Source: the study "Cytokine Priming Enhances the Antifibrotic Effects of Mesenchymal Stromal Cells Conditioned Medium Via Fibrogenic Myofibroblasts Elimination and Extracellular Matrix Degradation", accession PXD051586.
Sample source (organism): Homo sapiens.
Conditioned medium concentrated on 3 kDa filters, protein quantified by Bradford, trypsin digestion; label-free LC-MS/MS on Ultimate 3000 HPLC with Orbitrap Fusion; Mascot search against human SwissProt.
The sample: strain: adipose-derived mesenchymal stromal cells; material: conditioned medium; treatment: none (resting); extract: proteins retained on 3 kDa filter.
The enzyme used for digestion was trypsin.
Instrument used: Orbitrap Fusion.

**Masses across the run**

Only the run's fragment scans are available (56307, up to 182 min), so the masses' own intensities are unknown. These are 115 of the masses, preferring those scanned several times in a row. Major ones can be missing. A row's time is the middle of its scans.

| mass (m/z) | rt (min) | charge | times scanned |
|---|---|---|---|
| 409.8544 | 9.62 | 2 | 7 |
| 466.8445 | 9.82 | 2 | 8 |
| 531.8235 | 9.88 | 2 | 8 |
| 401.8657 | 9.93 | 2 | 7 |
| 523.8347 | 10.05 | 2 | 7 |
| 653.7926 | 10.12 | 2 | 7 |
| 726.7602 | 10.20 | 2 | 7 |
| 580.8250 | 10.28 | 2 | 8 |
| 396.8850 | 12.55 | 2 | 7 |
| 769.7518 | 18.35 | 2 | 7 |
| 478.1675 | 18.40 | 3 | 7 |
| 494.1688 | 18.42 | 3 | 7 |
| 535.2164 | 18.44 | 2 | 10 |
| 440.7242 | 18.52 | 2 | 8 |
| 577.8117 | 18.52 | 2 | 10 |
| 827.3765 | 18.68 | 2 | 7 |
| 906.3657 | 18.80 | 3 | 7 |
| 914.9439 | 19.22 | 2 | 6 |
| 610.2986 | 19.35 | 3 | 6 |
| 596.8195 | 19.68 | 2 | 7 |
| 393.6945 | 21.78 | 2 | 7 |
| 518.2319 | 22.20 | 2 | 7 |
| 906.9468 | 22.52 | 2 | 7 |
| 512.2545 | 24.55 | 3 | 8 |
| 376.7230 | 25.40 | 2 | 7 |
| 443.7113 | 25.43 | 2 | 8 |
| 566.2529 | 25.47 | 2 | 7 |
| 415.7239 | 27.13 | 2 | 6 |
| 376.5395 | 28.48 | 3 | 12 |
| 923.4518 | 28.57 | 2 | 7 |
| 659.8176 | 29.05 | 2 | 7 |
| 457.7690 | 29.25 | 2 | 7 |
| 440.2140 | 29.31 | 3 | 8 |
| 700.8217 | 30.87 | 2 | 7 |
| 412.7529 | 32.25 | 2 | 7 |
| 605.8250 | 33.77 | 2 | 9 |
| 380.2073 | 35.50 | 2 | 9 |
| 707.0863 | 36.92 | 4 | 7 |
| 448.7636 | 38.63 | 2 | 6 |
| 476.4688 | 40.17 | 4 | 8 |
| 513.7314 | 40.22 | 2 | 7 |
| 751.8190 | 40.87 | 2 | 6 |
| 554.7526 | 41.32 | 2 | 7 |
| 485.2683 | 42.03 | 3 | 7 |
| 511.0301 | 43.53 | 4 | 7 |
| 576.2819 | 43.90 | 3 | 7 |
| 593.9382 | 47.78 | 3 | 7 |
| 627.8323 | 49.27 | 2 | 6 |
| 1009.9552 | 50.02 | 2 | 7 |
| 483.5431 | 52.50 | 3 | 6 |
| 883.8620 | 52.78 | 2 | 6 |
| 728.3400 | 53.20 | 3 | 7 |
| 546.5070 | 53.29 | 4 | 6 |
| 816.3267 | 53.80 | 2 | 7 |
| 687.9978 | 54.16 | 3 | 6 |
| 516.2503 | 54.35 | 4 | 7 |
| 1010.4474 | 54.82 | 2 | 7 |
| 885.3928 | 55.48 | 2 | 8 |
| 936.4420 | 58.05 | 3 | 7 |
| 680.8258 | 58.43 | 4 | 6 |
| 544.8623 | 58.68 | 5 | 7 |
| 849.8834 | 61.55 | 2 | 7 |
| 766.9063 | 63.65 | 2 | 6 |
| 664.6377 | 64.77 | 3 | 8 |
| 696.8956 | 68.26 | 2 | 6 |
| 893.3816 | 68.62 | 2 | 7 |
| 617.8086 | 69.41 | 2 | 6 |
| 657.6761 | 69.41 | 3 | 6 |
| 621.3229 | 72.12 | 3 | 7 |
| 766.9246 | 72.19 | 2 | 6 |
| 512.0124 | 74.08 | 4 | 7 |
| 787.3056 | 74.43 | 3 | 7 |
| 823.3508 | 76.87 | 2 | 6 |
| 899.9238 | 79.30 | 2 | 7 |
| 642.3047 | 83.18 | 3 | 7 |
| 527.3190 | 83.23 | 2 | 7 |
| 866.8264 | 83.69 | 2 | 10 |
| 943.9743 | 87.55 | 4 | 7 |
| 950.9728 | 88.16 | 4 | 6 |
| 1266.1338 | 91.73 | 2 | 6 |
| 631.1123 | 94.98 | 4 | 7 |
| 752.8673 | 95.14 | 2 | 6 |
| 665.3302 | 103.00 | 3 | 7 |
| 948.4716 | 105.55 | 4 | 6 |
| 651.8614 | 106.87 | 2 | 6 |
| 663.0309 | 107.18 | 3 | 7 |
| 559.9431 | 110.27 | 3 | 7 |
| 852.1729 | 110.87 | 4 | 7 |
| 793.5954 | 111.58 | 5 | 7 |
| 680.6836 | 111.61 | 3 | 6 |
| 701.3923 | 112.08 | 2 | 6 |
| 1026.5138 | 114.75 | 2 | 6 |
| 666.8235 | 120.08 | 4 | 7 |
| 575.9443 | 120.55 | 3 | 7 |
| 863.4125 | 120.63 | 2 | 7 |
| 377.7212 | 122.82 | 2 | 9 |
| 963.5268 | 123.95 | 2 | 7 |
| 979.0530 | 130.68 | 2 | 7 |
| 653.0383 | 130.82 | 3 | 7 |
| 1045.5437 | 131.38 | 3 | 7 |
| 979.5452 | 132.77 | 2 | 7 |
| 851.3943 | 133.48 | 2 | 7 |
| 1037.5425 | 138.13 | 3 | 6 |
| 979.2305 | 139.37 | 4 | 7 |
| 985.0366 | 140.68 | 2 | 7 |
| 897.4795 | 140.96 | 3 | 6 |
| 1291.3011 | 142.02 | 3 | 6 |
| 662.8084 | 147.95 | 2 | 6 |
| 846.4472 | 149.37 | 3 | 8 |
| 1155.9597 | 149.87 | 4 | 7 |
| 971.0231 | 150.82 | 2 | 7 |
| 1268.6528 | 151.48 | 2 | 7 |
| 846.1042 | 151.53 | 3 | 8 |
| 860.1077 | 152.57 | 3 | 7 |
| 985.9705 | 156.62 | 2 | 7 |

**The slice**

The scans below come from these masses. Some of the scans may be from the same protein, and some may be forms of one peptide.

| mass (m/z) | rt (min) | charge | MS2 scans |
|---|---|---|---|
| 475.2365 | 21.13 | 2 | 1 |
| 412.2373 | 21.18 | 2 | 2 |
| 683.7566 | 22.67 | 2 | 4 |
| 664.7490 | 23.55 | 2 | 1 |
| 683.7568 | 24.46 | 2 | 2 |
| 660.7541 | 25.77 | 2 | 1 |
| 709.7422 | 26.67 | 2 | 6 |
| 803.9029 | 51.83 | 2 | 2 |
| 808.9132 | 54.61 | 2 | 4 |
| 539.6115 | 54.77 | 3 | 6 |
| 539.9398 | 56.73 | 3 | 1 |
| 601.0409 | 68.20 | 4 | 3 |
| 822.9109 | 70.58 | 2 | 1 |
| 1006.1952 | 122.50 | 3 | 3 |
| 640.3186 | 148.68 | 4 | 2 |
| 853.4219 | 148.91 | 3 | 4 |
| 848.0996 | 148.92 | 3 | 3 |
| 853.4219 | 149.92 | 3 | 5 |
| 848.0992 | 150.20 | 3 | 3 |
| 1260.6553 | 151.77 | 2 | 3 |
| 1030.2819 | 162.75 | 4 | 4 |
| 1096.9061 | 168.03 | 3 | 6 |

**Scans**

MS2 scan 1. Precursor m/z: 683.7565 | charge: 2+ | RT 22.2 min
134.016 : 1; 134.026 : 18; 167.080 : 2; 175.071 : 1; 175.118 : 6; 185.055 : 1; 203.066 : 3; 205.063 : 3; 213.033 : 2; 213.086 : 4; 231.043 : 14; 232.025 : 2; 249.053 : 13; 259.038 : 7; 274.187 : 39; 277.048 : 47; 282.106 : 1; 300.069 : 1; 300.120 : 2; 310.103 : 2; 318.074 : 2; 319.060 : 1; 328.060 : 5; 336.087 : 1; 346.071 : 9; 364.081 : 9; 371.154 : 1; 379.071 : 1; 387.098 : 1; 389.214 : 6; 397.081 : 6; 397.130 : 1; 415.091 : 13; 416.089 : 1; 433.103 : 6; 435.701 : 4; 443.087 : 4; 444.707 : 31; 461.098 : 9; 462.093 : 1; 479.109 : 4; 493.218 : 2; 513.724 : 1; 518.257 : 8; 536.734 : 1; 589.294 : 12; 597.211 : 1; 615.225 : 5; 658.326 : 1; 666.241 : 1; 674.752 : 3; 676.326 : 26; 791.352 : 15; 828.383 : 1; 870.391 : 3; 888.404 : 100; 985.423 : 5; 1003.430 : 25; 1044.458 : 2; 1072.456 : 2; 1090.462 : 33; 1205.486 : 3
Likeliest peptide: C[Carboxymethyl]DSS[Formyl]PDSAEDVR 90%
From: Alpha-2-HS-glycoprotein (AHSG, P12763, Bos taurus), a common contaminant
Peak assignments:
m/z 175.118: y1
m/z 274.187: y2
m/z 389.214: y3
m/z 518.257: y4
m/z 589.294: y5
m/z 676.326: y6
m/z 791.352: y7
m/z 888.404: y8
m/z 444.707: y8(2+)
m/z 1003.430: y9
m/z 1090.462: y10
m/z 1205.486: y11
m/z 277.048: b2
m/z 364.081: b3
m/z 479.109: b4
m/z 870.391: y8-18
m/z 435.701: y8-18(2+)
m/z 985.423: y9-18
m/z 493.218: y9-18(2+)
m/z 1072.456: y10-18
m/z 536.734: y10-18(2+)
m/z 259.038: b2-18
m/z 346.071: b3-18
m/z 461.098: b4-18
m/z 134.026: a1
m/z 249.053: a2
m/z 336.087: a3
m/z 674.752: parent-18(2+)
m/z 175.071: internal-DS-28
m/z 185.055: internal-DS-18
m/z 203.066: internal-DS
m/z 213.086: internal-S[Formyl]P
m/z 282.106: internal-SS[Formyl]P-18
m/z 300.120: internal-SS[Formyl]P
m/z 371.154: internal-PDSA
m/z 615.225: internal-PDSAED

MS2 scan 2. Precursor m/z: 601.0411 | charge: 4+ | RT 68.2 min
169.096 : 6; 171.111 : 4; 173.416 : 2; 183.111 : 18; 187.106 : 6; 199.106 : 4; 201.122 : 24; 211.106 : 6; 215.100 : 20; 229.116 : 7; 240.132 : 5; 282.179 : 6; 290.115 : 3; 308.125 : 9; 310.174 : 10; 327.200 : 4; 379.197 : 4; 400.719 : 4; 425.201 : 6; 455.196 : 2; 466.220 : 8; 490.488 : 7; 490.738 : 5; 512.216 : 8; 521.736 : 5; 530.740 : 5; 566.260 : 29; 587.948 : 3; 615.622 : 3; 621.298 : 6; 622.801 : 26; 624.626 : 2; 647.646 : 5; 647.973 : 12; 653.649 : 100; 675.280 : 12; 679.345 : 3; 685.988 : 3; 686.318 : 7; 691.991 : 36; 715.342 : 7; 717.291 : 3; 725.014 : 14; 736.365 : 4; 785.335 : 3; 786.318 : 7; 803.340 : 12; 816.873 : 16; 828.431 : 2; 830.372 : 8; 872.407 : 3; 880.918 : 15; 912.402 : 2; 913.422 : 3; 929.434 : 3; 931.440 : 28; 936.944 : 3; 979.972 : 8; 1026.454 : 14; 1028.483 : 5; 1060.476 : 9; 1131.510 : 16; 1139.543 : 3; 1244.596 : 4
Likeliest peptide: EVVDPTKC[Carboxymethyl]NLLAEKQYGFC[Carboxymethyl]K 99%
From: Alpha-2-HS-glycoprotein (AHSG, P12763, Bos taurus), a common contaminant
Peak assignments:
m/z 308.125: y2
m/z 455.196: y3
m/z 512.216: y4
m/z 675.280: y5
m/z 803.340: y6
m/z 931.440: y7
m/z 466.220: y7(2+)
m/z 1060.476: y8
m/z 530.740: y8(2+)
m/z 1131.510: y9
m/z 566.260: y9(2+)
m/z 1244.596: y10
m/z 622.801: y10(2+)
m/z 679.345: y11(2+)
m/z 736.365: y12(2+)
m/z 816.873: y13(2+)
m/z 880.918: y14(2+)
m/z 621.298: y15(3+)
m/z 979.972: y16(2+)
m/z 653.649: y16(3+)
m/z 691.991: y17(3+)
m/z 725.014: y18(3+)
m/z 229.116: b2
m/z 290.115: y2-18
m/z 786.318: y6-17
m/z 521.736: y8-18(2+)
m/z 872.407: y14-17(2+)
m/z 1028.483: y17-18(2+)
m/z 211.106: b2-18
m/z 310.174: b3-18
m/z 425.201: b4-18
m/z 1026.454: b9-18
m/z 1139.543: b10-18
m/z 201.122: a2
m/z 171.111: internal-PT-28
m/z 187.106: internal-VD-28
m/z 199.106: internal-PT
m/z 215.100: internal-VD
m/z 327.200: internal-PTK
m/z 715.342: internal-PTKC[Carboxymethyl]NL

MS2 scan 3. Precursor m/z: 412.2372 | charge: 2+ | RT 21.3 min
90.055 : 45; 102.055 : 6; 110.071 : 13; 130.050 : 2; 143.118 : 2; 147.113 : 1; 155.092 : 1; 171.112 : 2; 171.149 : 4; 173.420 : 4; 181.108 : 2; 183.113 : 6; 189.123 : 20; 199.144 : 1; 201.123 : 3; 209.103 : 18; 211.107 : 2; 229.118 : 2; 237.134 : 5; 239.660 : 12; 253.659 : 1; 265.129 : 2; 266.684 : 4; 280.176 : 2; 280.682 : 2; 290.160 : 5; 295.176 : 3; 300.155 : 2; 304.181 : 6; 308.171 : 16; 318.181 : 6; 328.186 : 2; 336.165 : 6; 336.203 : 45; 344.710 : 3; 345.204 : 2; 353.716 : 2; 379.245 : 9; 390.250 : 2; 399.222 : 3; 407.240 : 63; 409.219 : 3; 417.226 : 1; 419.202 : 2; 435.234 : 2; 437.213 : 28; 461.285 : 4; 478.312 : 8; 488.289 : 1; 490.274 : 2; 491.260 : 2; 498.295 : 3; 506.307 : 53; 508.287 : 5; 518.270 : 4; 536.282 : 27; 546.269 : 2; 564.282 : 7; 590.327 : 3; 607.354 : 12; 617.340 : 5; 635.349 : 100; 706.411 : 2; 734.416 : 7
Likeliest peptide: VVHAVEVA 99%
From: Alpha-2-HS-glycoprotein (AHSG, P12763, Bos taurus), a common contaminant
Peak assignments:
m/z 90.055: y1
m/z 189.123: y2
m/z 199.144: b2
m/z 336.203: b3
m/z 407.240: b4
m/z 506.307: b5
m/z 253.659: b5(2+)
m/z 635.349: b6
m/z 318.181: b6(2+)
m/z 734.416: b7
m/z 171.112: y2-18
m/z 300.155: y3-18
m/z 399.222: y4-18
m/z 617.340: b6-18
m/z 171.149: a2
m/z 379.245: a4
m/z 478.312: a5
m/z 607.354: a6
m/z 181.108: internal-HA-28
m/z 201.123: internal-VE-28
m/z 209.103: internal-HA
m/z 211.107: internal-VE-18
m/z 229.118: internal-VE
m/z 237.134: internal-VH
m/z 308.171: internal-VHA
m/z 328.186: internal-VEV
m/z 437.213: internal-HAVE
m/z 102.055: immonium E
m/z 110.071: immonium H

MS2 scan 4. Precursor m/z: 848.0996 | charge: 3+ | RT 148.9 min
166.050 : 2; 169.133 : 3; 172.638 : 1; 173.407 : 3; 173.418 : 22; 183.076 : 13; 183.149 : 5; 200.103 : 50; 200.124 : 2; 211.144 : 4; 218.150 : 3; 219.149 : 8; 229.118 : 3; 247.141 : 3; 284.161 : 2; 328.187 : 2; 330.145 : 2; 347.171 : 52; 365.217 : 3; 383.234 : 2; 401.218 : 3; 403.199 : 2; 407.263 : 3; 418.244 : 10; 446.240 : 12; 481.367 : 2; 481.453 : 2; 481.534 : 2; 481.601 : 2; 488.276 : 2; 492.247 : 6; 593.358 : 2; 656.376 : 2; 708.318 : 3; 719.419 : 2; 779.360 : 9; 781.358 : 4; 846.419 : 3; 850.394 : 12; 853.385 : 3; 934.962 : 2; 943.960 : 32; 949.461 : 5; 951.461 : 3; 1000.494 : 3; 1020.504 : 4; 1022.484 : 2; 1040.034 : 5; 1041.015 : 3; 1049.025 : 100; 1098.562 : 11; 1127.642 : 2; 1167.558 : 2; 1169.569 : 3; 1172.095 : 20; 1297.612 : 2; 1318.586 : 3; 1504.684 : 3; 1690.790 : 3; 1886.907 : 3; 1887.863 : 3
Likeliest peptide: AQFVPLPVSVSVEFAVAATDC[Carboxymethyl]IAK and a sodium ion in place of a proton (+21.982 Da), position not fixed by the fragments 90%
From: Alpha-2-HS-glycoprotein (AHSG, P12763, Bos taurus), a common contaminant
Peak assignments:
m/z 218.150: y2
m/z 492.247: y4
m/z 708.318: y6
m/z 779.360: y7
m/z 850.394: y8
m/z 949.461: y9
m/z 1020.504: y10
m/z 1167.558: y11
m/z 1318.586: y12
m/z 1504.684: y14
m/z 1690.790: y16
m/z 1886.907: y18
m/z 943.960: y18(2+)
m/z 1000.494: y19(2+)
m/z 1049.025: y20(2+)
m/z 1098.562: y21(2+)
m/z 1172.095: y22(2+)
m/z 200.103: b2
m/z 347.171: b3
m/z 446.240: b4
m/z 656.376: b6
m/z 934.962: y18-18(2+)
m/z 1040.034: y20-18(2+)
m/z 183.076: b2-17
m/z 330.145: b3-17
m/z 418.244: a4
m/z 183.149: internal-PL-28
m/z 211.144: internal-PL
m/z 219.149: internal-FV-28
m/z 247.141: internal-FV
m/z 284.161: internal-PVS
m/z 407.263: internal-VPLP

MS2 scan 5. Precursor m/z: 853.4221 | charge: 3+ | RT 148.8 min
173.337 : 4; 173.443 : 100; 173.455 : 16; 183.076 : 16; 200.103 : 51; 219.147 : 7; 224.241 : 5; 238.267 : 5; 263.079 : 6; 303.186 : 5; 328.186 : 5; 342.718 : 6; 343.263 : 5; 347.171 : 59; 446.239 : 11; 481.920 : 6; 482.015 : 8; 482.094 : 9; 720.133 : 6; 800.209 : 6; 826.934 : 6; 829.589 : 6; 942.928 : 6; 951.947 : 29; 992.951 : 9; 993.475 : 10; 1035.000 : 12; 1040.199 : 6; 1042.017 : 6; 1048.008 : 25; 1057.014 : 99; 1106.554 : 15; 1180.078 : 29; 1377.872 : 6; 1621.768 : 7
Likeliest peptide: AQFVPLPVSVSVEFAVAATDC[Carboxymethyl]IAK with a calcium ion in place of two protons (+37.947 Da); the site is not settled 40%
From: Alpha-2-HS-glycoprotein (AHSG, P12763, Bos taurus), a common contaminant, if the peptide is right
Peak assignments:
m/z 951.947: y18(2+)
m/z 1057.014: y20(2+)
m/z 1106.554: y21(2+)
m/z 1180.078: y22(2+)
m/z 200.103: b2
m/z 347.171: b3
m/z 446.239: b4
m/z 942.928: y18-18(2+)
m/z 1048.008: y20-18(2+)
m/z 183.076: b2-17

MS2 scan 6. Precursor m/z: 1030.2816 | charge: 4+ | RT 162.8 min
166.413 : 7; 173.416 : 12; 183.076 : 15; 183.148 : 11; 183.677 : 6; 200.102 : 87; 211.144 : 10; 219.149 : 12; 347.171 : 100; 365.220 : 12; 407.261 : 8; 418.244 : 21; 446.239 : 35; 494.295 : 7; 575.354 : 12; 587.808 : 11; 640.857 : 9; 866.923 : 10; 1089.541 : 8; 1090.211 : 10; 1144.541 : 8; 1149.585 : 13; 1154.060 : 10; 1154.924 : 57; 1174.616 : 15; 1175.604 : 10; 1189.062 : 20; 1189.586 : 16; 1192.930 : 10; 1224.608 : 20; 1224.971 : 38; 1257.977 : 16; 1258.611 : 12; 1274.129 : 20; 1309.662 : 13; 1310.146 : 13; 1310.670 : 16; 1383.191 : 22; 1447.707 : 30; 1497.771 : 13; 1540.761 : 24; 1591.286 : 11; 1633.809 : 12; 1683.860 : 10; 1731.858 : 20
Compared with scan 4, the neutral mass is about 1575.82 Da heavier. The peaks in common include scan 4's b2, b3 and b4. Moved by the same mass, divided by the ion's charge: scan 4's y18(2+) to 1731.858 (y32(2+) here).
Likeliest peptide: AQFVPLPVSVSVEFAVAATDC[Carboxymethyl]IAKEVVDPTKC[Carboxymethyl]NLLAEK 90%
From: Alpha-2-HS-glycoprotein (AHSG, P12763, Bos taurus), a common contaminant
Peak assignments:
m/z 1174.616: y10
m/z 587.808: y10(2+)
m/z 1224.608: y22(2+)
m/z 1274.129: y23(2+)
m/z 1309.662: y24(2+)
m/z 1383.191: y25(2+)
m/z 1447.707: y26(2+)
m/z 1540.761: y28(2+)
m/z 1633.809: y30(2+)
m/z 1089.541: y30(3+)
m/z 1731.858: y32(2+)
m/z 1154.924: y32(3+)
m/z 1224.971: y34(3+)
m/z 200.102: b2
m/z 347.171: b3
m/z 446.239: b4
m/z 1257.977: b35(3+)
m/z 1144.541: y20-18(2+)
m/z 183.076: b2-17
m/z 418.244: a4
m/z 183.148: internal-PL-28
m/z 211.144: internal-PL
m/z 494.295: internal-PLPVS

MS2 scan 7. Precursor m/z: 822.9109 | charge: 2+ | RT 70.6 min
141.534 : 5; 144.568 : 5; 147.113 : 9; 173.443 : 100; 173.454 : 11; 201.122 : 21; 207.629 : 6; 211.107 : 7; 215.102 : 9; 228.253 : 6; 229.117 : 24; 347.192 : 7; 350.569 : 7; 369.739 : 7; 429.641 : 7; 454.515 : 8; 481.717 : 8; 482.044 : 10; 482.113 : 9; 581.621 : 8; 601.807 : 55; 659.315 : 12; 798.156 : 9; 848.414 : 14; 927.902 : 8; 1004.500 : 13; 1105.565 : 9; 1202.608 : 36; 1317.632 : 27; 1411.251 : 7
Likeliest peptide: EVVDPTK[Formyl]C[Carboxymethyl]NLLAEK 85%; or EVVDPT[Formyl]KC[Carboxymethyl]NLLAEK 5%
From: Alpha-2-HS-glycoprotein (AHSG, P12763, Bos taurus), a common contaminant
Peak assignments under the best match:
m/z 147.113: y1
m/z 347.192: y3
m/z 848.414: y7
m/z 1004.500: y8
m/z 1105.565: y9
m/z 1202.608: y10
m/z 601.807: y10(2+)
m/z 1317.632: y11
m/z 659.315: y11(2+)
m/z 229.117: b2
m/z 211.107: b2-18
m/z 201.122: a2
m/z 215.102: internal-VD

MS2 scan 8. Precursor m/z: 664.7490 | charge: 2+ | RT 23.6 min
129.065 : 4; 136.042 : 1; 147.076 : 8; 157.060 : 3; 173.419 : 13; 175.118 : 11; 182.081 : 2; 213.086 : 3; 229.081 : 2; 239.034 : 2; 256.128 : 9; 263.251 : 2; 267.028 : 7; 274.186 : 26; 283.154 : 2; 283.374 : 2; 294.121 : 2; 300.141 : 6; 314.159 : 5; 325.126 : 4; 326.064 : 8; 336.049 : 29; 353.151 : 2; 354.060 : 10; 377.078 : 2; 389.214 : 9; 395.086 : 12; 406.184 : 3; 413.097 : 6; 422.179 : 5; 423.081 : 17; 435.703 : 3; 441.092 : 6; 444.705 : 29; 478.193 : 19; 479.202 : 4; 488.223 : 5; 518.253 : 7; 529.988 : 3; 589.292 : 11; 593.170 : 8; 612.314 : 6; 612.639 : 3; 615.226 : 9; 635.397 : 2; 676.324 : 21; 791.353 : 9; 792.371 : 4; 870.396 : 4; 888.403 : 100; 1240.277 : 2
Compared with scan 1, this peptide measures about 38.01 Da lighter. Recurring here: that scan's y2, y3, y4, y5, y6, y7, y8 and y8(2+). Moved by the same mass: that scan's b4 to 441.092.
Likeliest peptide: C[Trioxidation]DSSPDSAEDVR 85%
From: Alpha-2-HS-glycoprotein (AHSG, P12763, Bos taurus), a common contaminant
Peak assignments:
m/z 175.118: y1
m/z 274.186: y2
m/z 389.214: y3
m/z 518.253: y4
m/z 589.292: y5
m/z 676.324: y6
m/z 791.353: y7
m/z 888.403: y8
m/z 444.705: y8(2+)
m/z 488.223: y9(2+)
m/z 267.028: b2
m/z 354.060: b3
m/z 441.092: b4
m/z 870.396: y8-18
m/z 435.703: y8-18(2+)
m/z 336.049: b3-18
m/z 423.081: b4-18
m/z 239.034: a2
m/z 326.064: a3
m/z 413.097: a4
m/z 213.086: internal-PD
m/z 615.226: internal-PDSAED

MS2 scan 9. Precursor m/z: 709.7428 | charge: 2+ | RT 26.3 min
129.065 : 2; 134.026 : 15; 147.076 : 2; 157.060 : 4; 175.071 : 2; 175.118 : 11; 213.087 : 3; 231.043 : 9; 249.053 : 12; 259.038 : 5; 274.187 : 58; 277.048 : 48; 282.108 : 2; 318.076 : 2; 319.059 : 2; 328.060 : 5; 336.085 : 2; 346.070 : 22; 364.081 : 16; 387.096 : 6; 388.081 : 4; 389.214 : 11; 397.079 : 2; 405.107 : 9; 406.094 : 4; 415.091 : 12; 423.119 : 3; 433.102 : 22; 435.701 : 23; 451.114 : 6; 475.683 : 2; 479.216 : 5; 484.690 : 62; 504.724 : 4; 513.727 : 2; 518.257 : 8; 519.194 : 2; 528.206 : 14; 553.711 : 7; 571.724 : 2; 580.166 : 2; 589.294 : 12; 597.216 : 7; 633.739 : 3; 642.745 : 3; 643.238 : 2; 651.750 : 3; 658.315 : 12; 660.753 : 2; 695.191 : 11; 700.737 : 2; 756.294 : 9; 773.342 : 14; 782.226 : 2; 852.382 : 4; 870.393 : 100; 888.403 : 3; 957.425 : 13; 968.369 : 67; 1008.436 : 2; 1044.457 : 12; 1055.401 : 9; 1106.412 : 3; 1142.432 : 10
Against scan 1, the neutral mass is about 51.97 Da heavier. Recurring here: that scan's b2, b3, y1, y2, y3, y4 and y5. Shifted by that mass: that scan's y9 to 1055.401, y10 to 1142.432.
Likeliest peptide: C[Carboxymethyl]DSSPDS[Phospho]AEDVR 99%
From: Alpha-2-HS-glycoprotein (AHSG, P12763, Bos taurus), a common contaminant
Peak assignments:
m/z 175.118: y1
m/z 274.187: y2
m/z 389.214: y3
m/z 518.257: y4
m/z 589.294: y5
m/z 756.294: y6
m/z 968.369: y8
m/z 484.690: y8(2+)
m/z 1055.401: y9
m/z 528.206: y9(2+)
m/z 1142.432: y10
m/z 571.724: y10(2+)
m/z 277.048: b2
m/z 364.081: b3
m/z 451.114: b4
m/z 658.315: y6-98
m/z 773.342: y7-98
m/z 870.393: y8-98
m/z 435.701: y8-98(2+)
m/z 475.683: y8-18(2+)
m/z 957.425: y9-98
m/z 479.216: y9-98(2+)
m/z 519.194: y9-18(2+)
m/z 1044.457: y10-98
m/z 259.038: b2-18
m/z 346.070: b3-18
m/z 433.102: b4-18
m/z 134.026: a1
m/z 249.053: a2
m/z 336.085: a3
m/z 423.119: a4
m/z 660.753: parent-98(2+)
m/z 700.737: parent-18(2+)
m/z 147.076: internal-SS-28
m/z 157.060: internal-SS-18
m/z 175.071: internal-SS
m/z 213.087: internal-PD
m/z 580.166: internal-PDS[Phospho]AE
m/z 695.191: internal-PDS[Phospho]AED

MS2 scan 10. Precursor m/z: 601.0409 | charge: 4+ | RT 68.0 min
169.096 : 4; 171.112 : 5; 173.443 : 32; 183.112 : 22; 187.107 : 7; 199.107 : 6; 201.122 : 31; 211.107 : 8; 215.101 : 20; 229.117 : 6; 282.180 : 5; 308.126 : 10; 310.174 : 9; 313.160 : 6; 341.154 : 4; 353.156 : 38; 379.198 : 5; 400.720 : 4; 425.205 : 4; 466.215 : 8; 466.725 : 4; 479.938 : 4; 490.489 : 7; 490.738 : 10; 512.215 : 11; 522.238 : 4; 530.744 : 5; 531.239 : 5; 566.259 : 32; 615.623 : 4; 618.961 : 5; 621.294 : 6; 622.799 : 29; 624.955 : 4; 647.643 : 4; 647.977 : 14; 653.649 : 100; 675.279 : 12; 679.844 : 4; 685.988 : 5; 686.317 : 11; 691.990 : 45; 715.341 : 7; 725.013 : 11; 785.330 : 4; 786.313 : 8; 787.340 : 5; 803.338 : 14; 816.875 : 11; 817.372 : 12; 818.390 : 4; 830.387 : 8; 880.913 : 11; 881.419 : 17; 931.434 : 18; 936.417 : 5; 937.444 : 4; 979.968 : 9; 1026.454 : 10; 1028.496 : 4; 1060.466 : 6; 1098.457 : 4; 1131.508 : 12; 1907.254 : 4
Same precursor as scan 2 and at about the same time. Shared peaks include that scan's y10(2+), y13(2+), y14(2+), y15(3+), y16(2+), y16(3+), y17(3+) and y18(3+).
Likeliest peptide: EVVDPTKC[Carboxymethyl]NLLAEKQYGFC[Carboxymethyl]K 99%
From: Alpha-2-HS-glycoprotein (AHSG, P12763, Bos taurus), a common contaminant
Peak assignments:
m/z 308.126: y2
m/z 512.215: y4
m/z 675.279: y5
m/z 803.338: y6
m/z 931.434: y7
m/z 466.215: y7(2+)
m/z 1060.466: y8
m/z 530.744: y8(2+)
m/z 1131.508: y9
m/z 566.259: y9(2+)
m/z 622.799: y10(2+)
m/z 816.875: y13(2+)
m/z 880.913: y14(2+)
m/z 621.294: y15(3+)
m/z 979.968: y16(2+)
m/z 653.649: y16(3+)
m/z 691.990: y17(3+)
m/z 725.013: y18(3+)
m/z 229.117: b2
m/z 786.313: y6-17
m/z 211.107: b2-18
m/z 310.174: b3-18
m/z 425.205: b4-18
m/z 1026.454: b9-18
m/z 201.122: a2
m/z 171.112: internal-PT-28
m/z 187.107: internal-VD-28
m/z 199.107: internal-PT
m/z 215.101: internal-VD
m/z 715.341: internal-PTKC[Carboxymethyl]NL
m/z 817.372: y13(2+) M+1
m/z 881.419: y14(2+) M+1

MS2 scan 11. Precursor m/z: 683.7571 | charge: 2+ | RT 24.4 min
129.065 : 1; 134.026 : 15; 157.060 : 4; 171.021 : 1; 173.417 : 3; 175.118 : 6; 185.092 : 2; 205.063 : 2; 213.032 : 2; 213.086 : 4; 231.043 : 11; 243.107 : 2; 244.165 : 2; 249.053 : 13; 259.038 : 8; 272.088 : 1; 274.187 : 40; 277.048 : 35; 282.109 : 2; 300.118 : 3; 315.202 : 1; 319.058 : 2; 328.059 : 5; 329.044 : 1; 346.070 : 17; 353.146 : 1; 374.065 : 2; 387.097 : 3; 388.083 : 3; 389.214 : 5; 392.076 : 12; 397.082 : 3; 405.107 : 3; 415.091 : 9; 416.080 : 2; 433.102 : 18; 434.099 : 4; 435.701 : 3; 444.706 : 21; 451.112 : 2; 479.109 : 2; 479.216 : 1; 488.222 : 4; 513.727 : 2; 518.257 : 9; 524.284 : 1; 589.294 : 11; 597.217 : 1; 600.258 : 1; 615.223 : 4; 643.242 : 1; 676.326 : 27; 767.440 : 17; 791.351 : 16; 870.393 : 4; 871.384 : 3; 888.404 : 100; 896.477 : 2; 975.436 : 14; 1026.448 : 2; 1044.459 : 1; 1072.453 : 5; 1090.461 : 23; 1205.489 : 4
Same precursor as scan 1, but 2 min later. A modification may sit on another residue here, which would move the fragments between the two sites. Shared peaks include scan 1's y4, y5, y6, y7, y8, y8(2+), y10 and y11.
Likeliest peptide: C[Carboxymethyl]DS[Formyl]SPDSAEDVR 90%
From: Alpha-2-HS-glycoprotein (AHSG, P12763, Bos taurus), a common contaminant
Peak assignments:
m/z 175.118: y1
m/z 274.187: y2
m/z 389.214: y3
m/z 518.257: y4
m/z 589.294: y5
m/z 676.326: y6
m/z 791.351: y7
m/z 888.404: y8
m/z 444.706: y8(2+)
m/z 975.436: y9
m/z 488.222: y9(2+)
m/z 1090.461: y10
m/z 1205.489: y11
m/z 277.048: b2
m/z 392.076: b3
m/z 479.109: b4
m/z 870.393: y8-18
m/z 871.384: y8-17
m/z 435.701: y8-18(2+)
m/z 479.216: y9-18(2+)
m/z 1072.453: y10-18
m/z 259.038: b2-18
m/z 374.065: b3-18
m/z 134.026: a1
m/z 249.053: a2
m/z 451.112: a4
m/z 185.092: internal-SP
m/z 213.086: internal-PD
m/z 282.109: internal-S[Formyl]SP-18
m/z 300.118: internal-S[Formyl]SP
m/z 615.223: internal-PDSAED

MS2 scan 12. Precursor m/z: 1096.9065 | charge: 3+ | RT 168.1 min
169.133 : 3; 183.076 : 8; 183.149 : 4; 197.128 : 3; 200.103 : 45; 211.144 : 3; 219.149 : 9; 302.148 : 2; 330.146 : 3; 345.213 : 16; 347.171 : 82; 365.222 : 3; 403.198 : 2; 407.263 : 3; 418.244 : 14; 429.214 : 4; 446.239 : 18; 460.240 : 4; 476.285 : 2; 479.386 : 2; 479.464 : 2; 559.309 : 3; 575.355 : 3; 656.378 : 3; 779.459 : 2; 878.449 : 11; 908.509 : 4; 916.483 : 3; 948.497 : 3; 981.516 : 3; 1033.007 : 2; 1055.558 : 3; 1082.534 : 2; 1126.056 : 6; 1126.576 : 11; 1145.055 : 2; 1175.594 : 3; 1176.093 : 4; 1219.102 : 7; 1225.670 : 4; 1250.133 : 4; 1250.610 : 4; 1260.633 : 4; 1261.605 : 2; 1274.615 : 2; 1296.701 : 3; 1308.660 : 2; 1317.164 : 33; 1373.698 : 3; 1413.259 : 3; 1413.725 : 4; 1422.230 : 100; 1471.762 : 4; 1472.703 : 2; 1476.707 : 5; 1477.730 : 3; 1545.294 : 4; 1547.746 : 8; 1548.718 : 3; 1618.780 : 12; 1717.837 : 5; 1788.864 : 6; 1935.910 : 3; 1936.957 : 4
Relative to scan 6, this peptide measures about 829.40 Da lighter. Shared peaks include that scan's b2, b3 and b4. Shifted by that mass, divided by the ion's charge: that scan's y10 to 345.213 (y3 here), y26(2+) to 1033.007 (y19(2+) here), y28(2+) to 1126.056 (y21(2+) here), y30(2+) to 1219.102 (y23(2+) here), y32(2+) to 1317.164 (y25(2+) here).
Likeliest peptide: AQFVPLPVSVSVEFAVAATDC[Carboxymethyl]IAKEVVDPTK 99%
From: Alpha-2-HS-glycoprotein (AHSG, P12763, Bos taurus), a common contaminant
Peak assignments:
m/z 345.213: y3
m/z 460.240: y4
m/z 559.309: y5
m/z 1260.633: y11
m/z 1476.707: y13
m/z 1547.746: y14
m/z 1618.780: y15
m/z 1717.837: y16
m/z 1788.864: y17
m/z 1033.007: y19(2+)
m/z 1082.534: y20(2+)
m/z 1126.056: y21(2+)
m/z 1175.594: y22(2+)
m/z 1219.102: y23(2+)
m/z 1317.164: y25(2+)
m/z 1373.698: y26(2+)
m/z 1422.230: y27(2+)
m/z 1471.762: y28(2+)
m/z 981.516: y28(3+)
m/z 1545.294: y29(2+)
m/z 200.103: b2
m/z 347.171: b3
m/z 446.239: b4
m/z 656.378: b6
m/z 1308.660: y25-17(2+)
m/z 1413.259: y27-18(2+)
m/z 1413.725: y27-17(2+)
m/z 183.076: b2-17
m/z 330.146: b3-17
m/z 429.214: b4-17
m/z 418.244: a4
m/z 169.133: internal-VP-28
m/z 183.149: internal-PL-28
m/z 197.128: internal-VP
m/z 211.144: internal-PL
m/z 407.263: internal-VPLP
m/z 1176.093: y22(2+) M+1

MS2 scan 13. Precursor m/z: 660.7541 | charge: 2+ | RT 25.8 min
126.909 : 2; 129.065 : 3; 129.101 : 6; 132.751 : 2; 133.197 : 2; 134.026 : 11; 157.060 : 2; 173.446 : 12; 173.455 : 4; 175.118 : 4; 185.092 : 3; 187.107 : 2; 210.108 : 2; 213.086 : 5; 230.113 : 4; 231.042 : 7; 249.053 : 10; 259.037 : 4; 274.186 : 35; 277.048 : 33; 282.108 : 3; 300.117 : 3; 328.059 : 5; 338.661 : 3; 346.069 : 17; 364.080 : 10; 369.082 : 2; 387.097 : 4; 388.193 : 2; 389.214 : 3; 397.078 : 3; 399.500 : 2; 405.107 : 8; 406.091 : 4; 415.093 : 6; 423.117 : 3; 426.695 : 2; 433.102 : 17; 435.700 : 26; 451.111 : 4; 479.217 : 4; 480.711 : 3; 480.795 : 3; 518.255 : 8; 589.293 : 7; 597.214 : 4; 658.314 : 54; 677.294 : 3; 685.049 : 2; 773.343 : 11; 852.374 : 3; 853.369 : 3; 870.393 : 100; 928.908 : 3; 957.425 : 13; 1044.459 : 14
Compared with scan 8, this peptide measures about 7.99 Da lighter. Shared peaks include scan 8's y1, y2, y3, y4 and y5.
Likeliest peptide: C[Carboxymethyl]DSSPDS[Dehydrated]AEDVR 90%
From: Alpha-2-HS-glycoprotein (AHSG, P12763, Bos taurus), a common contaminant
Peak assignments:
m/z 175.118: y1
m/z 274.186: y2
m/z 389.214: y3
m/z 518.255: y4
m/z 589.293: y5
m/z 658.314: y6
m/z 773.343: y7
m/z 870.393: y8
m/z 435.700: y8(2+)
m/z 957.425: y9
m/z 479.217: y9(2+)
m/z 1044.459: y10
m/z 277.048: b2
m/z 364.080: b3
m/z 451.111: b4
m/z 853.369: y8-17
m/z 426.695: y8-18(2+)
m/z 259.037: b2-18
m/z 346.069: b3-18
m/z 433.102: b4-18
m/z 134.026: a1
m/z 249.053: a2
m/z 423.117: a4
m/z 185.092: internal-SP
m/z 213.086: internal-PD
m/z 282.108: internal-PDS[Dehydrated]
m/z 300.117: internal-SPD
m/z 597.214: internal-PDS[Dehydrated]AED

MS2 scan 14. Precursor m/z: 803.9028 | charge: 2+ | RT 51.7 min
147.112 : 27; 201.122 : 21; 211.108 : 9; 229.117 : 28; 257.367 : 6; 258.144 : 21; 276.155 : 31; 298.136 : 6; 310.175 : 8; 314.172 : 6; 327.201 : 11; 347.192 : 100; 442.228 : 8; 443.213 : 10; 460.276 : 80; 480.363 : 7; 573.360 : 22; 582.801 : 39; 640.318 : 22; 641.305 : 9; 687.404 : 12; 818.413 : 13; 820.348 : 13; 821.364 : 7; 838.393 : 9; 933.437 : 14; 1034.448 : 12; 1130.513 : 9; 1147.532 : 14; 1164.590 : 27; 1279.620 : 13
Compared with scan 7, the neutral mass is about 38.02 Da lighter. The peaks in common include scan 7's b2, y1 and y3. Moved by the same mass, divided by the ion's charge: that scan's y10 to 1164.590, y10(2+) to 582.801, y11 to 1279.620, y11(2+) to 640.318.
Likeliest peptide: EVVDPTKC[Trioxidation]NLLAEK 90%
From: Alpha-2-HS-glycoprotein (AHSG, P12763, Bos taurus), a common contaminant
Peak assignments:
m/z 147.112: y1
m/z 276.155: y2
m/z 347.192: y3
m/z 460.276: y4
m/z 573.360: y5
m/z 687.404: y6
m/z 838.393: y7
m/z 1164.590: y10
m/z 582.801: y10(2+)
m/z 1279.620: y11
m/z 640.318: y11(2+)
m/z 229.117: b2
m/z 443.213: b4
m/z 641.305: b6
m/z 1034.448: b9
m/z 1147.532: b10
m/z 258.144: y2-18
m/z 821.364: y7-17
m/z 211.108: b2-18
m/z 310.175: b3-18
m/z 1130.513: b10-17
m/z 201.122: a2
m/z 314.172: internal-VVD
m/z 327.201: internal-PTK
m/z 442.228: internal-DPTK

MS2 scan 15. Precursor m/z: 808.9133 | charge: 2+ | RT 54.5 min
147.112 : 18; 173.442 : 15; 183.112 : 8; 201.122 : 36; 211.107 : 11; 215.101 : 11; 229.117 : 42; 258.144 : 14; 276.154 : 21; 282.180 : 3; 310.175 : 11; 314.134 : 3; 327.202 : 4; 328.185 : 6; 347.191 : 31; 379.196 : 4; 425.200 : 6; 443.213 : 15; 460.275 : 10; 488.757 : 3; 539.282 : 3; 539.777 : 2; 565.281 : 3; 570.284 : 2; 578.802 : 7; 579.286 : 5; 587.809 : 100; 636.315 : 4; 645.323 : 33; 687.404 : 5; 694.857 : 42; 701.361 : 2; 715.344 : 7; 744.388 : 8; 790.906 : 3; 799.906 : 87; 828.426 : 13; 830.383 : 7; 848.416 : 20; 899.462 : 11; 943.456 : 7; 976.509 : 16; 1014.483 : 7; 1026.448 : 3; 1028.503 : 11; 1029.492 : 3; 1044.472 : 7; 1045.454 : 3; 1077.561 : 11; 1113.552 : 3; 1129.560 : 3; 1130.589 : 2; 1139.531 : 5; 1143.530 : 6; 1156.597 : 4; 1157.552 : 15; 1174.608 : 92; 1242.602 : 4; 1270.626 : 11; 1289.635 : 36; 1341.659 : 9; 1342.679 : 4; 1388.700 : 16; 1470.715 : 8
Relative to scan 14, this peptide measures about 10.02 Da heavier. The peaks in common include scan 14's b2, b4, y1, y2, y3, y4 and y6. Shifted by that mass, divided by the ion's charge: that scan's b9 to 1044.472, b10 to 1157.552, y7 to 848.416, y10 to 1174.608, y10(2+) to 587.809.
Likeliest peptide: EVVDPTKC[Carboxymethyl]NLLAEK 99%
From: Alpha-2-HS-glycoprotein (AHSG, P12763, Bos taurus), a common contaminant
Peak assignments:
m/z 147.112: y1
m/z 276.154: y2
m/z 347.191: y3
m/z 460.275: y4
m/z 687.404: y6
m/z 848.416: y7
m/z 976.509: y8
m/z 488.757: y8(2+)
m/z 1077.561: y9
m/z 539.282: y9(2+)
m/z 1174.608: y10
m/z 587.809: y10(2+)
m/z 1289.635: y11
m/z 645.323: y11(2+)
m/z 1388.700: y12
m/z 694.857: y12(2+)
m/z 744.388: y13(2+)
m/z 229.117: b2
m/z 328.185: b3
m/z 443.213: b4
m/z 1044.472: b9
m/z 1157.552: b10
m/z 1270.626: b11
m/z 1341.659: b12
m/z 1470.715: b13
m/z 258.144: y2-18
m/z 1156.597: y10-18
m/z 578.802: y10-18(2+)
m/z 636.315: y11-18(2+)
m/z 211.107: b2-18
m/z 310.175: b3-18
m/z 425.200: b4-18
m/z 1026.448: b9-18
m/z 1139.531: b10-18
m/z 201.122: a2
m/z 799.906: parent-18(2+)
m/z 215.101: internal-VD
m/z 314.134: internal-DPT
m/z 327.202: internal-PTK
m/z 715.344: internal-PTKC[Carboxymethyl]NL

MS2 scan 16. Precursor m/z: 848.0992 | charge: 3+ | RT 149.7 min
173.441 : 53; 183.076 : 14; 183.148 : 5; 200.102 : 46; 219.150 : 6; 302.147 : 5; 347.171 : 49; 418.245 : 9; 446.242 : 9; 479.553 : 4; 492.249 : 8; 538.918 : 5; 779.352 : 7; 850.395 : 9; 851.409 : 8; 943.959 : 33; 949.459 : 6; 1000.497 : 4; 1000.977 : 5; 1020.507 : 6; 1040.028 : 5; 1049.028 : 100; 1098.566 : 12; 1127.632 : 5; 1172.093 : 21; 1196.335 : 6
Likeliest peptide: AQFVPLPVSVSVEFAVAATDC[Carboxymethyl]IAK with a sodium ion in place of a proton (+21.982 Da); the site is not settled 40%
From: Alpha-2-HS-glycoprotein (AHSG, P12763, Bos taurus), a common contaminant, if the peptide is right
Peak assignments:
m/z 492.249: y4
m/z 779.352: y7
m/z 850.395: y8
m/z 949.459: y9
m/z 1020.507: y10
m/z 943.959: y18(2+)
m/z 1000.497: y19(2+)
m/z 1049.028: y20(2+)
m/z 1098.566: y21(2+)
m/z 1172.093: y22(2+)
m/z 200.102: b2
m/z 347.171: b3
m/z 446.242: b4
m/z 1040.028: y20-18(2+)
m/z 183.076: b2-17
m/z 418.245: a4

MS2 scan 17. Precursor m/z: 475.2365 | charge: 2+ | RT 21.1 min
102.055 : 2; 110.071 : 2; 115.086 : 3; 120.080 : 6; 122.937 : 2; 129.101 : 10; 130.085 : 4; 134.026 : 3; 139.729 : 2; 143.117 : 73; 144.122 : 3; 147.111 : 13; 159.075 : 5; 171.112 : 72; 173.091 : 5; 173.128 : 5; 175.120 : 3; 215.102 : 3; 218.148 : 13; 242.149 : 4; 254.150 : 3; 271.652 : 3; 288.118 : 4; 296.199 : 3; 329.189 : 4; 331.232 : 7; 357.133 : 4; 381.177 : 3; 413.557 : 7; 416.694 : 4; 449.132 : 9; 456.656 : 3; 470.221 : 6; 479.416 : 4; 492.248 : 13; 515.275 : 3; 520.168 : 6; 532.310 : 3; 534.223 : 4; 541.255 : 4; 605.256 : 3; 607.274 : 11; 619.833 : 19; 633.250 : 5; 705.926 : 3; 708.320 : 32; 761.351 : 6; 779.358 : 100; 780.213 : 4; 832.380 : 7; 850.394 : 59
Compared with scan 4, this peptide measures about 1592.82 Da lighter. Shared peaks include that scan's y2, y4, y6, y7 and y8.
Likeliest peptide: VAATDC[Carboxymethyl]IAK 99%
From: Alpha-2-HS-glycoprotein (AHSG, P12763, Bos taurus), a common contaminant
Peak assignments:
m/z 147.111: y1
m/z 218.148: y2
m/z 331.232: y3
m/z 492.248: y4
m/z 607.274: y5
m/z 708.320: y6
m/z 779.358: y7
m/z 850.394: y8
m/z 171.112: b2
m/z 242.149: b3
m/z 129.101: y1-18
m/z 130.085: y1-17
m/z 761.351: y7-18
m/z 381.177: y7-18(2+)
m/z 832.380: y8-18
m/z 416.694: y8-18(2+)
m/z 143.117: a2
m/z 173.091: internal-AT
m/z 288.118: internal-ATD
m/z 449.132: internal-ATDC[Carboxymethyl]
m/z 144.122: a2 M+1

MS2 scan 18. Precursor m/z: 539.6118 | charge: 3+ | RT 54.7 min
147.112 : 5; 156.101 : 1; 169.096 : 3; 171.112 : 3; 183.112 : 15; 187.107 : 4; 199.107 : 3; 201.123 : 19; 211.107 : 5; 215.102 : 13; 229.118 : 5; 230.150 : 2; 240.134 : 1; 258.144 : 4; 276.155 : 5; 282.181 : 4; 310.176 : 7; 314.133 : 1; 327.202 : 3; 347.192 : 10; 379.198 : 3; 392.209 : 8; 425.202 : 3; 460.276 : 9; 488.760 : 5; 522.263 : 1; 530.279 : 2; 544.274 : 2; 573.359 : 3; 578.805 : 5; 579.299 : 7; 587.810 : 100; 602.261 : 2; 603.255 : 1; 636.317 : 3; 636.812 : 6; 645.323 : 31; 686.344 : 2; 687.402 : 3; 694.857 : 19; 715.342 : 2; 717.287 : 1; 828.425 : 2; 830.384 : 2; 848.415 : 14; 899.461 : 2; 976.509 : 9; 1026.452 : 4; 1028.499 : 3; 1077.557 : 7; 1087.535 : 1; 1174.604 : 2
Same neutral mass as scan 15, at another charge and at about the same time. Shared peaks include scan 15's y7, y8, y8(2+), y9, y10, y10(2+), y11(2+) and y12(2+).
Likeliest peptide: EVVDPTKC[Carboxymethyl]NLLAEK 99%
From: Alpha-2-HS-glycoprotein (AHSG, P12763, Bos taurus), a common contaminant
Peak assignments:
m/z 147.112: y1
m/z 276.155: y2
m/z 347.192: y3
m/z 460.276: y4
m/z 573.359: y5
m/z 687.402: y6
m/z 848.415: y7
m/z 976.509: y8
m/z 488.760: y8(2+)
m/z 1077.557: y9
m/z 1174.604: y10
m/z 587.810: y10(2+)
m/z 645.323: y11(2+)
m/z 694.857: y12(2+)
m/z 229.118: b2
m/z 258.144: y2-18
m/z 530.279: y9-18(2+)
m/z 578.805: y10-18(2+)
m/z 579.299: y10-17(2+)
m/z 636.317: y11-18(2+)
m/z 636.812: y11-17(2+)
m/z 686.344: y12-17(2+)
m/z 211.107: b2-18
m/z 310.176: b3-18
m/z 425.202: b4-18
m/z 1026.452: b9-18
m/z 201.123: a2
m/z 171.112: internal-PT-28
m/z 187.107: internal-VD-28
m/z 199.107: internal-PT
m/z 215.102: internal-VD
m/z 230.150: internal-TK
m/z 314.133: internal-DPT
m/z 327.202: internal-PTK
m/z 602.261: internal-PTKC[Carboxymethyl]N
m/z 715.342: internal-PTKC[Carboxymethyl]NL

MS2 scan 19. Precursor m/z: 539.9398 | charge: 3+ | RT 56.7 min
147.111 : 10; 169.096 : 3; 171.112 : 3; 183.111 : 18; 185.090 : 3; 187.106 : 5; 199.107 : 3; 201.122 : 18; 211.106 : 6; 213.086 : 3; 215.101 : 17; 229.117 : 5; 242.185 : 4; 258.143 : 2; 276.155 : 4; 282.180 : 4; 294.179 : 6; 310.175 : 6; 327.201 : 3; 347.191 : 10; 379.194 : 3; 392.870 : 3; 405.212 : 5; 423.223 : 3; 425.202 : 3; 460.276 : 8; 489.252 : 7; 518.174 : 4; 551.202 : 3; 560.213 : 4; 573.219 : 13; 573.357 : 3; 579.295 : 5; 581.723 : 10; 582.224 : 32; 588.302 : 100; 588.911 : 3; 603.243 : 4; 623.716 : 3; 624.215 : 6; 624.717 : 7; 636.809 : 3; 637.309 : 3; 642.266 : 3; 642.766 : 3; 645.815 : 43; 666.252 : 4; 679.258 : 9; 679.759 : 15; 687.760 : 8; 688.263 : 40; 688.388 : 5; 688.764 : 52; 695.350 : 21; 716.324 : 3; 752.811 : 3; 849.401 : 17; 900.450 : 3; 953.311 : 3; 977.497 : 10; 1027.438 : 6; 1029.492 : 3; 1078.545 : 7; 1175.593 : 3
Against scan 18, the neutral mass is about 0.98 Da heavier. Shared peaks include scan 18's b2, y1, y2, y3, y4 and y5. Moved by the same mass, divided by the ion's charge: that scan's y6 to 688.388, y7 to 849.401, y8 to 977.497, y8(2+) to 489.252, y9 to 1078.545.
Likeliest peptide: EVVDPTKC[Carboxymethyl]N[Deamidated]LLAEK 99%
From: Alpha-2-HS-glycoprotein (AHSG, P12763, Bos taurus), a common contaminant
Peak assignments:
m/z 147.111: y1
m/z 276.155: y2
m/z 347.191: y3
m/z 460.276: y4
m/z 573.357: y5
m/z 688.388: y6
m/z 849.401: y7
m/z 425.202: y7(2+)
m/z 977.497: y8
m/z 489.252: y8(2+)
m/z 1078.545: y9
m/z 1175.593: y10
m/z 588.302: y10(2+)
m/z 645.815: y11(2+)
m/z 695.350: y12(2+)
m/z 229.117: b2
m/z 258.143: y2-18
m/z 579.295: y10-18(2+)
m/z 636.809: y11-18(2+)
m/z 637.309: y11-17(2+)
m/z 211.106: b2-18
m/z 310.175: b3-18
m/z 1027.438: b9-18
m/z 201.122: a2
m/z 171.112: internal-PT-28
m/z 185.090: internal-DP-28
m/z 187.106: internal-VD-28
m/z 199.107: internal-PT
m/z 213.086: internal-DP
m/z 215.101: internal-VD
m/z 327.201: internal-PTK
m/z 603.243: internal-PTKC[Carboxymethyl]N[Deamidated]
m/z 716.324: internal-PTKC[Carboxymethyl]N[Deamidated]L

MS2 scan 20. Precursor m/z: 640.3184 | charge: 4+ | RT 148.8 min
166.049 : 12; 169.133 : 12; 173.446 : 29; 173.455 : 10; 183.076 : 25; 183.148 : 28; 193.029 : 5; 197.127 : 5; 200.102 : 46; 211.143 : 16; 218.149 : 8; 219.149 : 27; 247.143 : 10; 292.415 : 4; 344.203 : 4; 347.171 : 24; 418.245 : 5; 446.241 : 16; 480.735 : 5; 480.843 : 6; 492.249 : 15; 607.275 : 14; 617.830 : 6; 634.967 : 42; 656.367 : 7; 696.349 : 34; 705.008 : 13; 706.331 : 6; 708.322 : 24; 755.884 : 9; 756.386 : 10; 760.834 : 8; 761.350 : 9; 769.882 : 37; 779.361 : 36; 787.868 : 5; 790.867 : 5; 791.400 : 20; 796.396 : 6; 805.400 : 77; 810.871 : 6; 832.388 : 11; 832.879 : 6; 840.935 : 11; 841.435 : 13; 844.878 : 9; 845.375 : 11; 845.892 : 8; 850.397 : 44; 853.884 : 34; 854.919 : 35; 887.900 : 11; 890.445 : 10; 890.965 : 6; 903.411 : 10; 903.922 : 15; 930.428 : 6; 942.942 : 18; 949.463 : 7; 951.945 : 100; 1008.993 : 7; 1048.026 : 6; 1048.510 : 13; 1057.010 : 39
Against scan 4, this peptide measures about 15.97 Da heavier. Shared peaks include scan 4's b3, b4, y2, y4, y6, y7, y8 and y9. Moved by the same mass, divided by the ion's charge: that scan's y18(2+) to 951.945, y20(2+) to 1057.010.
Likeliest peptide: AQFVPLPVSVSVEFAVAATDC[Carboxymethyl]IAK plus a calcium ion in place of two protons (+37.947 Da), site not determined 90%
From: Alpha-2-HS-glycoprotein (AHSG, P12763, Bos taurus), a common contaminant
Peak assignments:
m/z 218.149: y2
m/z 492.249: y4
m/z 607.275: y5
m/z 708.322: y6
m/z 779.361: y7
m/z 850.397: y8
m/z 949.463: y9
m/z 760.834: y14(2+)
m/z 853.884: y16(2+)
m/z 903.411: y17(2+)
m/z 951.945: y18(2+)
m/z 1057.010: y20(2+)
m/z 200.102: b2
m/z 347.171: b3
m/z 446.241: b4
m/z 761.350: y7-18
m/z 832.388: y8-18
m/z 844.878: y16-18(2+)
m/z 845.375: y16-17(2+)
m/z 942.942: y18-18(2+)
m/z 1048.510: y20-17(2+)
m/z 183.076: b2-17
m/z 418.245: a4
m/z 169.133: internal-VP-28
m/z 183.148: internal-PL-28
m/z 197.127: internal-VP
m/z 211.143: internal-PL
m/z 219.149: internal-FV-28
m/z 247.143: internal-FV

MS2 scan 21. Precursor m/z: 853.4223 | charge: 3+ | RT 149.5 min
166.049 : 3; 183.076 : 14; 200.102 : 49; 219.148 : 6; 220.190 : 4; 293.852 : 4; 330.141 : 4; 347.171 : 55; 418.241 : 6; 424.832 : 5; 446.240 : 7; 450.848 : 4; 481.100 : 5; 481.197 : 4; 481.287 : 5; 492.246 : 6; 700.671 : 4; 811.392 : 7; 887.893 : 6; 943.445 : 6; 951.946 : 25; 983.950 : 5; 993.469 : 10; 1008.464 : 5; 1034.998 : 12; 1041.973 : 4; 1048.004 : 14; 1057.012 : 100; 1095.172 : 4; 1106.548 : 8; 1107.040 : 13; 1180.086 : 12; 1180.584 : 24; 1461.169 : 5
Likeliest peptide: AQFVPLPVSVSVEFAVAATDC[Carboxymethyl]IAK and a calcium ion in place of two protons (+37.947 Da), position not fixed by the fragments 40%
From: Alpha-2-HS-glycoprotein (AHSG, P12763, Bos taurus), a common contaminant, if the peptide is right
Peak assignments:
m/z 492.246: y4
m/z 951.946: y18(2+)
m/z 1057.012: y20(2+)
m/z 1106.548: y21(2+)
m/z 1180.086: y22(2+)
m/z 200.102: b2
m/z 347.171: b3
m/z 446.240: b4
m/z 1048.004: y20-18(2+)
m/z 183.076: b2-17
m/z 330.141: b3-17
m/z 418.241: a4
m/z 1180.584: y22(2+) M+1

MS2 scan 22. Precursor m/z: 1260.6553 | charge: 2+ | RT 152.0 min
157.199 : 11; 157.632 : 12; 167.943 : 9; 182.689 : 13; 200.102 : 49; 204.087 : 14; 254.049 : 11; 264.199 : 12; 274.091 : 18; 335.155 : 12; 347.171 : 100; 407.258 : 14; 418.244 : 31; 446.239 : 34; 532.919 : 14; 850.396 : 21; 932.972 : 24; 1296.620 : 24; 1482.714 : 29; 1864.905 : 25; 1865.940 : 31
Against scan 4, this peptide measures about 21.98 Da lighter. Shared peaks include that scan's b2, b3, b4 and y8. Shifted by that mass, divided by the ion's charge: that scan's y12 to 1296.620, y14 to 1482.714, y18(2+) to 932.972.
Likeliest peptide: AQFVPLPVSVSVEFAVAATDC[Carboxymethyl]IAK 90%
From: Alpha-2-HS-glycoprotein (AHSG, P12763, Bos taurus), a common contaminant
Peak assignments:
m/z 850.396: y8
m/z 1296.620: y12
m/z 1482.714: y14
m/z 932.972: y18(2+)
m/z 200.102: b2
m/z 347.171: b3
m/z 446.239: b4
m/z 418.244: a4

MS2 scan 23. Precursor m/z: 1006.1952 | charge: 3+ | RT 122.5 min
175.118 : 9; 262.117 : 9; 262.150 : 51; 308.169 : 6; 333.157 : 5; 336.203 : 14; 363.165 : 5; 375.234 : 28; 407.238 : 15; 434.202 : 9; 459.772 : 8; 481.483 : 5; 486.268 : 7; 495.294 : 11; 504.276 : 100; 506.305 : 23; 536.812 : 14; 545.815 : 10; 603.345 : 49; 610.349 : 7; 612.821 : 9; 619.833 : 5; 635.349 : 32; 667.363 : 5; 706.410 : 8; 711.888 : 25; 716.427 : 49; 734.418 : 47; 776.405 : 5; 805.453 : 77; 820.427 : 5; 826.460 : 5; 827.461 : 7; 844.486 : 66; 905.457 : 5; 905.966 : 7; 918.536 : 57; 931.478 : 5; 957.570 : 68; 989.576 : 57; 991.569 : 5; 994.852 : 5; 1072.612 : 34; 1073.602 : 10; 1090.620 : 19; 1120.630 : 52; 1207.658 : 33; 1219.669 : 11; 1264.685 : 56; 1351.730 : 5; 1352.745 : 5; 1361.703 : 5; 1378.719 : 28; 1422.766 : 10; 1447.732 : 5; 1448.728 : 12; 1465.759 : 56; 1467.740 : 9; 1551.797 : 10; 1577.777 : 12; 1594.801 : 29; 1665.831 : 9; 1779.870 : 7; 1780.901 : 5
Against scan 3, the neutral mass is about 2193.10 Da heavier. Shared peaks include that scan's b3, b4, b5, b6 and b7.
Likeliest peptide: VVHAVEVALATFNAESNGSYLQLVEISR 99%
From: Alpha-2-HS-glycoprotein (AHSG, P12763, Bos taurus), a common contaminant
Peak assignments:
m/z 175.118: y1
m/z 262.150: y2
m/z 375.234: y3
m/z 504.276: y4
m/z 603.345: y5
m/z 716.427: y6
m/z 844.486: y7
m/z 957.570: y8
m/z 1120.630: y9
m/z 1207.658: y10
m/z 1264.685: y11
m/z 1378.719: y12
m/z 1465.759: y13
m/z 1594.801: y14
m/z 1665.831: y15
m/z 1779.870: y16
m/z 336.203: b3
m/z 407.238: b4
m/z 506.305: b5
m/z 635.349: b6
m/z 734.418: b7
m/z 805.453: b8
m/z 918.536: b9
m/z 459.772: b9(2+)
m/z 989.576: b10
m/z 495.294: b10(2+)
m/z 1090.620: b11
m/z 545.815: b11(2+)
m/z 1351.730: b13
m/z 1422.766: b14
m/z 711.888: b14(2+)
m/z 1551.797: b15
m/z 776.405: b15(2+)
m/z 905.457: b18(2+)
m/z 486.268: y4-18
m/z 827.461: y7-17
m/z 1361.703: y12-17
m/z 1448.728: y13-17
m/z 1577.777: y14-17
m/z 1072.612: b11-18
m/z 536.812: b11-18(2+)
m/z 1219.669: b12-18
m/z 610.349: b12-18(2+)
m/z 667.363: b13-18(2+)
m/z 262.117: internal-FN
m/z 308.169: internal-VHA
m/z 333.157: internal-FNA
m/z 363.165: internal-TFN
m/z 434.202: internal-ATFN
m/z 905.966: b18(2+) M+1
m/z 1352.745: b13 M+1

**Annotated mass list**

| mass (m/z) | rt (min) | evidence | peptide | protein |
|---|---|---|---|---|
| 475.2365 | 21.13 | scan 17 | VAATDC[Carboxymethyl]IAK | AHSG of Bos taurus, a contaminant |
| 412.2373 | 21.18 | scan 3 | VVHAVEVA | AHSG of Bos taurus, a contaminant |
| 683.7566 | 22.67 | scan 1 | C[Carboxymethyl]DSS[Formyl]PDSAEDVR | AHSG of Bos taurus, a contaminant |
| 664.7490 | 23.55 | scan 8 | C[Trioxidation]DSSPDSAEDVR | AHSG of Bos taurus, a contaminant |
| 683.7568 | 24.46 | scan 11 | C[Carboxymethyl]DS[Formyl]SPDSAEDVR | AHSG of Bos taurus, a contaminant |
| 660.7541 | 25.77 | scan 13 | C[Carboxymethyl]DSSPDS[Dehydrated]AEDVR | AHSG of Bos taurus, a contaminant |
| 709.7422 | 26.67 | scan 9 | C[Carboxymethyl]DSSPDS[Phospho]AEDVR | AHSG of Bos taurus, a contaminant |
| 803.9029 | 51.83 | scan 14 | EVVDPTKC[Trioxidation]NLLAEK | AHSG of Bos taurus, a contaminant |
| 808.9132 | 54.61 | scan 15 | EVVDPTKC[Carboxymethyl]NLLAEK | AHSG of Bos taurus, a contaminant |
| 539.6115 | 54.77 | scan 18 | EVVDPTKC[Carboxymethyl]NLLAEK | AHSG of Bos taurus, a contaminant |
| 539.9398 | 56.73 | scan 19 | EVVDPTKC[Carboxymethyl]N[Deamidated]LLAEK | AHSG of Bos taurus, a contaminant |
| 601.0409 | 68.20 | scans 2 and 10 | EVVDPTKC[Carboxymethyl]NLLAEKQYGFC[Carboxymethyl]K | AHSG of Bos taurus, a contaminant |
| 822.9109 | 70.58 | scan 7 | EVVDPTK[Formyl]C[Carboxymethyl]NLLAEK (site uncertain) | AHSG of Bos taurus, a contaminant |
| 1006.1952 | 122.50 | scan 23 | VVHAVEVALATFNAESNGSYLQLVEISR | AHSG of Bos taurus, a contaminant |
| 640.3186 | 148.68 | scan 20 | AQFVPLPVSVSVEFAVAATDC[Carboxymethyl]IAK + a calcium ion in place of two protons (+37.947 Da) (site open) | AHSG of Bos taurus, a contaminant |
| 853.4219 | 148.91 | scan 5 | AQFVPLPVSVSVEFAVAATDC[Carboxymethyl]IAK + a calcium ion in place of two protons (+37.947 Da) (site open) (only a guess) | AHSG of Bos taurus, a contaminant, if the peptide is right |
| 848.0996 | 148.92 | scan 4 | AQFVPLPVSVSVEFAVAATDC[Carboxymethyl]IAK + a sodium ion in place of a proton (+21.982 Da) (site open) | AHSG of Bos taurus, a contaminant |
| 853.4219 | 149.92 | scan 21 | AQFVPLPVSVSVEFAVAATDC[Carboxymethyl]IAK, carrying a calcium ion in place of two protons (+37.947 Da) at an undetermined site (only a guess) | AHSG of Bos taurus, a contaminant, if the peptide is right |
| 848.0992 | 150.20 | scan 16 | AQFVPLPVSVSVEFAVAATDC[Carboxymethyl]IAK, carrying a sodium ion in place of a proton (+21.982 Da) at an undetermined site (only a guess) | AHSG of Bos taurus, a contaminant, if the peptide is right |
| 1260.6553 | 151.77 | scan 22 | AQFVPLPVSVSVEFAVAATDC[Carboxymethyl]IAK | AHSG of Bos taurus, a contaminant |
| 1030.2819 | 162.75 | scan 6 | AQFVPLPVSVSVEFAVAATDC[Carboxymethyl]IAKEVVDPTKC[Carboxymethyl]NLLAEK | AHSG of Bos taurus, a contaminant |
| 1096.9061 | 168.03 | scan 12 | AQFVPLPVSVSVEFAVAATDC[Carboxymethyl]IAKEVVDPTK | AHSG of Bos taurus, a contaminant |

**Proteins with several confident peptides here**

- Scans 1, 2, 3, 4, 6, 7, 8, 9, 10, 11, 12, 13, 14, 15, 17, 18, 19, 20, 22 and 23: 9 peptides of Alpha-2-HS-glycoprotein (AHSG, P12763, Bos taurus), a common contaminant. These scans cover residues 132-143 and 160-231 of its 359 residues. Scans 5, 16 and 21 may belong here too.